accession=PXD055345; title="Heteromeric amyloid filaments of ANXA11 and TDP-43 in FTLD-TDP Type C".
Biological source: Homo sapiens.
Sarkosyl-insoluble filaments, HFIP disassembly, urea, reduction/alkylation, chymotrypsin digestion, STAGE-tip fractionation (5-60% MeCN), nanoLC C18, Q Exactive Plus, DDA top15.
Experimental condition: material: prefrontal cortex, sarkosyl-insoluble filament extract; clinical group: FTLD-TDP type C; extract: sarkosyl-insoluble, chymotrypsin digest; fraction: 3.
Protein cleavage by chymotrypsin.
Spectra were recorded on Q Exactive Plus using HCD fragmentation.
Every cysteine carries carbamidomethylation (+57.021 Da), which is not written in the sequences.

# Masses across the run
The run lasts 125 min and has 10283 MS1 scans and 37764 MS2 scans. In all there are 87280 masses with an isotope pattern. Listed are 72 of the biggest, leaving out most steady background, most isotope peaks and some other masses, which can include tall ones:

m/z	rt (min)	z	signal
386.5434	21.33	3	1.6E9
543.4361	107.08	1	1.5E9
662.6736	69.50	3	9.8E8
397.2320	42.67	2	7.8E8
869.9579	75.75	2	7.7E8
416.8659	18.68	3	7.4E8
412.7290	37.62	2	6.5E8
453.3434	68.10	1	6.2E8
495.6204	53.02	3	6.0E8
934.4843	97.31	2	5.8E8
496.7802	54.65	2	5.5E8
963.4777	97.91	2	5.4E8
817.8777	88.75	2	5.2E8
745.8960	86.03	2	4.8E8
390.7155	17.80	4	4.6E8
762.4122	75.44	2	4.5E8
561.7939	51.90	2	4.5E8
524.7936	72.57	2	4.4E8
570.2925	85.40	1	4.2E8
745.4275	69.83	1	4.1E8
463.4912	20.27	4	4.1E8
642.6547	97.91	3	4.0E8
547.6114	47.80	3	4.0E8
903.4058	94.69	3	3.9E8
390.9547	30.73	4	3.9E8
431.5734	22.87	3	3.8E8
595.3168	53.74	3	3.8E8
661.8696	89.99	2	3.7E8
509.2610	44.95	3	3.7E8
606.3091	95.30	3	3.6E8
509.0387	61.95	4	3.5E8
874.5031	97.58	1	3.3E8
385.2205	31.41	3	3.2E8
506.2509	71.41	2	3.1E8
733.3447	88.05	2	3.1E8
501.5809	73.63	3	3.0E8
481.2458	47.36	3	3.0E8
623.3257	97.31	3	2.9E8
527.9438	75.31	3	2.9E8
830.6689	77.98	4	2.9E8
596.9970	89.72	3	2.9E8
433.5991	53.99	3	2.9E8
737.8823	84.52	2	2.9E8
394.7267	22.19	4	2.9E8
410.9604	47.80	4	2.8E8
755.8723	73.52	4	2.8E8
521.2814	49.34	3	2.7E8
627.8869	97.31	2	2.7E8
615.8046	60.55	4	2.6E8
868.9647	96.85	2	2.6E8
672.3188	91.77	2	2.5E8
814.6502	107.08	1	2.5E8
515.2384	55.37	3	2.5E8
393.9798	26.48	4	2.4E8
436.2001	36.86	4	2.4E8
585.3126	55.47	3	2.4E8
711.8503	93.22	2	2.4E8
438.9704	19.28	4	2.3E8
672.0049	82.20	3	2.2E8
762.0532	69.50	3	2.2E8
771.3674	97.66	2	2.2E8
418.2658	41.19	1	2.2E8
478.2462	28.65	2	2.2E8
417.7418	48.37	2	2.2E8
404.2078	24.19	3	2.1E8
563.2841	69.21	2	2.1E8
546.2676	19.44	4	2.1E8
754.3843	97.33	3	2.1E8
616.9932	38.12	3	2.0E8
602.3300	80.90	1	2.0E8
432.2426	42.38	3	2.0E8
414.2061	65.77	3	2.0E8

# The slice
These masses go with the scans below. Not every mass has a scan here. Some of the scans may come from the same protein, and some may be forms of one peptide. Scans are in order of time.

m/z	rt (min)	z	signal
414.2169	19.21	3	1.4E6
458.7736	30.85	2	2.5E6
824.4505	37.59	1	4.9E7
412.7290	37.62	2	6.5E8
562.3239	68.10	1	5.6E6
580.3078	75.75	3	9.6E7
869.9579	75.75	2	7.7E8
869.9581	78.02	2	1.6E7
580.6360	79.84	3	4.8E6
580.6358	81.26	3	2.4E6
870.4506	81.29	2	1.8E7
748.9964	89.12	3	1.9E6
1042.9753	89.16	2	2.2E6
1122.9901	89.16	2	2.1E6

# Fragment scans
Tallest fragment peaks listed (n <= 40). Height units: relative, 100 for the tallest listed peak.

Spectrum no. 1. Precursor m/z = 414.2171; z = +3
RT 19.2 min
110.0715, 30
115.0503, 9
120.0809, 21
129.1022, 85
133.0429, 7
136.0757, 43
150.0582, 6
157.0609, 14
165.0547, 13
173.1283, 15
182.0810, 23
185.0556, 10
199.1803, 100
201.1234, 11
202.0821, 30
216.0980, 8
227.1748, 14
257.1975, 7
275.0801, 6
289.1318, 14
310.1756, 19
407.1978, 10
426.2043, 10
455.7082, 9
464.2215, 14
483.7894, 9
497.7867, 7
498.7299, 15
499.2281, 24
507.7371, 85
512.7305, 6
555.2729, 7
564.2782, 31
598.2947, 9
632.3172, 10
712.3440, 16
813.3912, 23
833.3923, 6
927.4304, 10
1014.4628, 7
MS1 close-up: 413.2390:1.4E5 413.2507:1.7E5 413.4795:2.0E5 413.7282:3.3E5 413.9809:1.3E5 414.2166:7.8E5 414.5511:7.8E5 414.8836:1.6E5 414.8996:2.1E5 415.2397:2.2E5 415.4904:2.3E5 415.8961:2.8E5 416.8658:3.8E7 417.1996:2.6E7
Shortlist:
1) LLSNTNCKKY 99%
Matched peaks: immonium C(cam) 133.0429; immonium Y 136.0757; int(LS-CO) 173.1283; y1 182.0810; a2 199.1803; int(LS) 201.1234; int(SN) 202.0821; int(NT) 216.0980; b2 227.1748; int(KK) 257.1975; int(NC) 275.0801; int(CK) 289.1318; y2 310.1756; y6++ 407.1978; y7-NH3++ 455.7082; y7++ 464.2215; y8-H2O++ 498.7299; y8-NH3++ 499.2281; y8++ 507.7371; y9-H2O++ 555.2729; y9++ 564.2782; y4 598.2947; y5 712.3440; y6 813.3912; y7 927.4304; y8 1014.4628

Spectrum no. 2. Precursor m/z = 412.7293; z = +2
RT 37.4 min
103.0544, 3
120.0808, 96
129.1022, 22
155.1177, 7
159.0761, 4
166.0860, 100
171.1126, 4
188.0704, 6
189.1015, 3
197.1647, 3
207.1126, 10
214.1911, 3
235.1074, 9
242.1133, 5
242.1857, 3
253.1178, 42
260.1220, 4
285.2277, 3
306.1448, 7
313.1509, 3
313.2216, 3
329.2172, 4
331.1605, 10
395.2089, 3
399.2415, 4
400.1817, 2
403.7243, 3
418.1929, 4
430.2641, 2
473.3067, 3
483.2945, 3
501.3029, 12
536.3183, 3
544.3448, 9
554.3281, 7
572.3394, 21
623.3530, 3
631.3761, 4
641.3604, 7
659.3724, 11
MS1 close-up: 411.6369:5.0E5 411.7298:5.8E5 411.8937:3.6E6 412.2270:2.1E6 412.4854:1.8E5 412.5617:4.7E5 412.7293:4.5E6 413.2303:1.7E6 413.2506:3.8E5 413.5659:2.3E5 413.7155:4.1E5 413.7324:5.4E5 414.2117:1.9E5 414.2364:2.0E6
Shortlist:
1) KLSTAASF 99%
Matched peaks: immonium F 120.0808; int(AS) 159.0761; y1 166.0860; a2 214.1911; y2-H2O 235.1074; int(STA-H2O) 242.1133; b2 242.1857; y2 253.1178; int(STA) 260.1220; y3-H2O 306.1448; b3 329.2172; int(STAA) 331.1605; parent-H2O++ 403.7243; b4 430.2641; a5 473.3067; b5-H2O 483.2945; b5 501.3029; a6 544.3448; b6-H2O 554.3281; b6 572.3394; a7 631.3761; b7-H2O 641.3604; b7 659.3724

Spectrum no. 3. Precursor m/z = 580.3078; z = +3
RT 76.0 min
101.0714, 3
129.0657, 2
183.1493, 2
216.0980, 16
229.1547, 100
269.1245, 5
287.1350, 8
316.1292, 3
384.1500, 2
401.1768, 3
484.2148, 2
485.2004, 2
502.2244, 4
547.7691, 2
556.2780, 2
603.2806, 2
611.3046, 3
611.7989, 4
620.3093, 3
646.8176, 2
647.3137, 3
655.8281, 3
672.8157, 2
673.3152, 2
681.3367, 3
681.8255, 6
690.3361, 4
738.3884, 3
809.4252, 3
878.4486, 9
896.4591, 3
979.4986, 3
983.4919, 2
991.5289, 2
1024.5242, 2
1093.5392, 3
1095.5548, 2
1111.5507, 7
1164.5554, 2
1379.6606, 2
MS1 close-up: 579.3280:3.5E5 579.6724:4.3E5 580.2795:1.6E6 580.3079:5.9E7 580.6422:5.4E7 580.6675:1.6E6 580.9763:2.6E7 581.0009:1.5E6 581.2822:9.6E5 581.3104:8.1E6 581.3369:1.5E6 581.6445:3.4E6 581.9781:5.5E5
Shortlist:
1) TNANTPDRLQQASLPL 99%
Matched peaks: immonium Q 101.0714; b2 216.0980; y2 229.1547; b3-H2O 269.1245; b3 287.1350; b4-NH3 384.1500; b4 401.1768; b5-H2O 484.2148; b5-NH3 485.2004; b5 502.2244; b10-NH3++ 547.7691; b10++ 556.2780; b11-H2O++ 611.3046; b11-NH3++ 611.7989; b11++ 620.3093; b12-H2O++ 646.8176; b12-NH3++ 647.3137; b12++ 655.8281; b13-H2O++ 690.3361; int(PDRLQQ) 738.3884; b9 983.4919; b10-H2O 1093.5392; b10 1111.5507; b13-H2O 1379.6606

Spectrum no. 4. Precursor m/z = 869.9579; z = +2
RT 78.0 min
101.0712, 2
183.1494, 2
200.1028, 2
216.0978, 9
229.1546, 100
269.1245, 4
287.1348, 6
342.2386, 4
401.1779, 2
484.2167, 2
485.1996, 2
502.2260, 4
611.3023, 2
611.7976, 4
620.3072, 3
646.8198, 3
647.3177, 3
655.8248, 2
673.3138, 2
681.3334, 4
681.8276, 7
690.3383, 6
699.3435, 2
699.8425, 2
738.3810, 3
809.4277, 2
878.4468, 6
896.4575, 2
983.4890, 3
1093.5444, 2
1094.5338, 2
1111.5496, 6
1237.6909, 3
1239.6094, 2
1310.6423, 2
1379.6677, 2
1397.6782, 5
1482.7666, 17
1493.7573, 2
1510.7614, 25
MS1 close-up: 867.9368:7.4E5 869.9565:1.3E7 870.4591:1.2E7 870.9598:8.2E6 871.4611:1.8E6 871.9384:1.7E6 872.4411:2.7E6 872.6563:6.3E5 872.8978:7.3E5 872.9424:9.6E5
The same neutral mass as scan 3, at another charge, but 2 min later. Shared peaks include scan 3's b3, b4, b5, b9, b10, b11++, b12++ and y2.
Shortlist:
1) TNANTPDRLQQASLPL 99%
Matched peaks: immonium Q 101.0712; int(QA) 200.1028; b2 216.0978; y2 229.1546; b3-H2O 269.1245; b3 287.1348; y3 342.2386; b4 401.1779; b5-H2O 484.2167; b5-NH3 485.1996; b5 502.2260; b11-H2O++ 611.3023; b11-NH3++ 611.7976; b11++ 620.3072; b12-H2O++ 646.8198; b12-NH3++ 647.3177; b12++ 655.8248; b13-H2O++ 690.3383; b13++ 699.3435; b13++ M+1 699.8425; b9 983.4890; b10-H2O 1093.5444; b10 1111.5496; y11 1237.6909; b11 1239.6094; b12 1310.6423; b13-H2O 1379.6677; b13 1397.6782; a14 1482.7666; b14 1510.7614

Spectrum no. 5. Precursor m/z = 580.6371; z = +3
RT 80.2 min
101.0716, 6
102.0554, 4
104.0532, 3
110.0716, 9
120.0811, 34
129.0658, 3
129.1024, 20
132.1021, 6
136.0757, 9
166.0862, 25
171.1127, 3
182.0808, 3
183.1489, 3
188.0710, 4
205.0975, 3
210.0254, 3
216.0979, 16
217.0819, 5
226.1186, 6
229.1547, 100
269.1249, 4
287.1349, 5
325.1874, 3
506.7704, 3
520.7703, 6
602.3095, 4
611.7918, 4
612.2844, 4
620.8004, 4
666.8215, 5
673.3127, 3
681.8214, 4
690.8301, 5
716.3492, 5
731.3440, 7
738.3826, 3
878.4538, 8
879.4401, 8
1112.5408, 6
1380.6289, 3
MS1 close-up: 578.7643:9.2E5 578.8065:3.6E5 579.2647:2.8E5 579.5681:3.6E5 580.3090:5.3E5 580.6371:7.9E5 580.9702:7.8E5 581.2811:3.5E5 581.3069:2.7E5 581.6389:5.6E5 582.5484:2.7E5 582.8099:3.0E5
Relative to scan 3, this peptide measures about 0.99 Da heavier. Recurring here: scan 3's b2, b3 and y2. Moved by the same mass, divided by the ion's charge: that scan's b10 to 1112.5408, b11++ to 620.8004.
Shortlist:
1) TNAN[Deamidated]TPDRLQQASLPL 70%
2) TNANTPDRLQ[Deamidated]QASLPL 10%
Matched peaks (first sequence): immonium Q 101.0716; y1 132.1021; b2 216.0979; int(N[Deamidated]T) 217.0819; y2 229.1547; b3-H2O 269.1249; b3 287.1349; b11-H2O++ 611.7918; b11-NH3++ 612.2844; b11++ 620.8004; b13-H2O++ 690.8301; b10 1112.5408

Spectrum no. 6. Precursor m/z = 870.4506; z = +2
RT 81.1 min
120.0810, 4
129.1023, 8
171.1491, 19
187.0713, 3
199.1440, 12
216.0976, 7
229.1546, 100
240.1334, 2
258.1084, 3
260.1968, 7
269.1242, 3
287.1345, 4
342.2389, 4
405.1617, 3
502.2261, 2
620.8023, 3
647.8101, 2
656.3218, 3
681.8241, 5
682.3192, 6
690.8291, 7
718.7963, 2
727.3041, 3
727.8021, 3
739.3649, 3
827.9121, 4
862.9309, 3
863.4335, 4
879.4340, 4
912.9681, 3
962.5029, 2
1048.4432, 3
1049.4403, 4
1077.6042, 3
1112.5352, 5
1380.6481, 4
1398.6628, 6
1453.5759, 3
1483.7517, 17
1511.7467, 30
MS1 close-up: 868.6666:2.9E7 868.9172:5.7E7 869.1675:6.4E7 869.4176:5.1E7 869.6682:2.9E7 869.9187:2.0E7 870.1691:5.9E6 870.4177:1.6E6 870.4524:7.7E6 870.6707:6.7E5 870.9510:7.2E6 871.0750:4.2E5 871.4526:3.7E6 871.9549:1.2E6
Against scan 3, the neutral mass is about 0.99 Da heavier. The peaks in common include that scan's b2, b3, b5 and y2. Shifted by that mass, divided by the ion's charge: scan 3's b10 to 1112.5352, b11++ to 620.8023, b12++ to 656.3218.
Shortlist:
1) TNANTPDRLQ[Deamidated]QASLPL 65%
2) TNAN[Deamidated]TPDRLQQASLPL 20%
3) TNANTPDR[Deamidated]LQQASLPL 10%
Matched peaks (first sequence): b2 216.0976; y2 229.1546; int(Q[Deamidated]Q) 258.1084; b3-H2O 269.1242; b3 287.1345; y3 342.2389; b5 502.2261; b11++ 620.8023; b12-NH3++ 647.8101; b12++ 656.3218; b13-H2O++ 690.8291; b10 1112.5352; b13-H2O 1380.6481; b13 1398.6628; a14 1483.7517; b14 1511.7467

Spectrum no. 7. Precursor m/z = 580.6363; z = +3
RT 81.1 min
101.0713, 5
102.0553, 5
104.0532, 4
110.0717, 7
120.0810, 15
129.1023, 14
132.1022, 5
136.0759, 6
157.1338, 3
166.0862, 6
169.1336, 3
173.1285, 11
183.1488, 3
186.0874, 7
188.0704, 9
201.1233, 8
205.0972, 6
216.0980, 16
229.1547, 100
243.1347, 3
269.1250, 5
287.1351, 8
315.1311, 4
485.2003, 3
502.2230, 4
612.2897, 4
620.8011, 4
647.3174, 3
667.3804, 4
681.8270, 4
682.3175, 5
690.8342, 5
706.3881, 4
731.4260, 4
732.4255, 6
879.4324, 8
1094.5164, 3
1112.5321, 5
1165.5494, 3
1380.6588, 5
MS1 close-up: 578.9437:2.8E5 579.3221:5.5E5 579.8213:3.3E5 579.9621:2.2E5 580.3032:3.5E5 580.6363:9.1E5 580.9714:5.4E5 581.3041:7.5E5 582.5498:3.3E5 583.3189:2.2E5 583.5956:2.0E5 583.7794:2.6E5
Shortlist:
1) TNANTPDRLQ[Deamidated]QASLPL 45%
2) TNAN[Deamidated]TPDRLQQASLPL 35%
Matched peaks (first sequence): immonium Q 101.0713; y1 132.1022; int(SL-CO) 173.1285; int(NA) 186.0874; int(SL) 201.1233; b2 216.0980; y2 229.1547; int(LQ[Deamidated]) 243.1347; b3-H2O 269.1250; b3 287.1351; b5-NH3 485.2003; b5 502.2230; b11-NH3++ 612.2897; b11++ 620.8011; b12-H2O++ 647.3174; b13-H2O++ 690.8342; b10-H2O 1094.5164; b10 1112.5321; b13-H2O 1380.6588

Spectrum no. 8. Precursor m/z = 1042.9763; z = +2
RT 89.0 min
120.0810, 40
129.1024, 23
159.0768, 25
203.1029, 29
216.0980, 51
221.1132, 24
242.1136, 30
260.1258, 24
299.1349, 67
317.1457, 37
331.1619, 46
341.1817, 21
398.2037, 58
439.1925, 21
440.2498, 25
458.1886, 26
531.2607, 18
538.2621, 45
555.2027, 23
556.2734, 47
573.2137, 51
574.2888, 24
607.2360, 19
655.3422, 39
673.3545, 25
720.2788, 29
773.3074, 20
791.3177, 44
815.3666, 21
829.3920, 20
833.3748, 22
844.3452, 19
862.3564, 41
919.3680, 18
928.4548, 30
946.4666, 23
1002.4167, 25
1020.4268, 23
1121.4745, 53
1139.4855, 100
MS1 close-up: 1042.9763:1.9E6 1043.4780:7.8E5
Shortlist:
1) SQTVSAVCLPSASDDFAAGTT 90%
Matched peaks: immonium F 120.0810; int(SA) 159.0768; y2-H2O 203.1029; b2 216.0980; y2 221.1132; y3-H2O 260.1258; b3-H2O 299.1349; b3 317.1457; y4-H2O 331.1619; b4-H2O 398.2037; int(PSASD) 458.1886; b6-H2O 556.2734; int(PSASDD) 573.2137; b6 574.2888; b7-H2O 655.3422; b7 673.3545; b8-H2O 815.3666; b8 833.3748; b9-H2O 928.4548; b9 946.4666; y12-H2O 1121.4745; y12 1139.4855

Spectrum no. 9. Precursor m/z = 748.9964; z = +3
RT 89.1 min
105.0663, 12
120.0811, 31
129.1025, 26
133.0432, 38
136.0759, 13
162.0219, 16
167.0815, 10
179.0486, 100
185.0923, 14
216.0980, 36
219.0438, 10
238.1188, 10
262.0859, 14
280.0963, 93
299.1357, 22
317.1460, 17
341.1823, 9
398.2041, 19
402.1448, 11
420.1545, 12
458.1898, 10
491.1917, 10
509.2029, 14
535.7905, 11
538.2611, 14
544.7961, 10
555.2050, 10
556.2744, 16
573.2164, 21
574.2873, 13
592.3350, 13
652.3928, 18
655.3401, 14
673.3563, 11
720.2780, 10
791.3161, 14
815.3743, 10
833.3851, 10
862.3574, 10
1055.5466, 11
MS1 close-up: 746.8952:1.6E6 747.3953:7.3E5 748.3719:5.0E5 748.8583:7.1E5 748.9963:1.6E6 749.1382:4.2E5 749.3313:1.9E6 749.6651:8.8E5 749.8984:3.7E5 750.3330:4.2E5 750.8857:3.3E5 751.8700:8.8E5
Compared with scan 8, this peptide measures about 160.03 Da heavier. Recurring here: that scan's b2, b3, b6, b7 and b8.
Shortlist:
1) SQTVSAVCLPSASDDFAAGTTC 90%
Matched peaks: immonium F 120.0811; immonium C(cam) 133.0432; int(PS-H2O) 167.0815; y1 179.0486; int(PS) 185.0923; b2 216.0980; y2-H2O 262.0859; y2 280.0963; b3-H2O 299.1357; b3 317.1460; b4-H2O 398.2041; y4-H2O 420.1545; int(PSASD) 458.1898; y5-H2O 491.1917; y5 509.2029; b6-H2O 556.2744; int(PSASDD) 573.2164; b6 574.2873; b7-H2O 655.3401; b7 673.3563; b8-H2O 815.3743; b8 833.3851

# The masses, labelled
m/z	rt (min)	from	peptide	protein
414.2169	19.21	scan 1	LLSNTNCKKY	Chymotrypsinogen A (P00766) of Bos taurus, a contaminant
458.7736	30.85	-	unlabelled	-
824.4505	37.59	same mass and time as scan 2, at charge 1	KLSTAASF	Chymotrypsinogen A (P00766) of Bos taurus, a contaminant
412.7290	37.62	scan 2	KLSTAASF	Chymotrypsinogen A (P00766) of Bos taurus, a contaminant
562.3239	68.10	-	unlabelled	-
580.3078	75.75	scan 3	TNANTPDRLQQASLPL	Chymotrypsinogen A (P00766) of Bos taurus, a contaminant
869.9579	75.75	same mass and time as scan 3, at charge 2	TNANTPDRLQQASLPL	Chymotrypsinogen A (P00766) of Bos taurus, a contaminant
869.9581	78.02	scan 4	TNANTPDRLQQASLPL	Chymotrypsinogen A (P00766) of Bos taurus, a contaminant
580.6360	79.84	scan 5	TNAN[Deamidated]TPDRLQQASLPL (site uncertain)	Chymotrypsinogen A (P00766) of Bos taurus, a contaminant
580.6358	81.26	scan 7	TNANTPDRLQ[Deamidated]QASLPL (site uncertain)	Chymotrypsinogen A (P00766) of Bos taurus, a contaminant
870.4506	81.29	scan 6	TNANTPDRLQ[Deamidated]QASLPL (site uncertain)	Chymotrypsinogen A (P00766) of Bos taurus, a contaminant
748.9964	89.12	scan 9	SQTVSAVCLPSASDDFAAGTTC	Chymotrypsinogen A (P00766) of Bos taurus, a contaminant
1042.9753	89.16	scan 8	SQTVSAVCLPSASDDFAAGTT	Chymotrypsinogen A (P00766) of Bos taurus, a contaminant
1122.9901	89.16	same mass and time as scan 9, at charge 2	SQTVSAVCLPSASDDFAAGTTC	Chymotrypsinogen A (P00766) of Bos taurus, a contaminant

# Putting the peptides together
- Scans 1, 2, 3, 4, 5, 6, 7, 8 and 9: 5 peptides of Chymotrypsinogen A (P00766, Bos taurus), a common contaminant. These scans cover residues 107-136 and 147-171 of its 245 residues.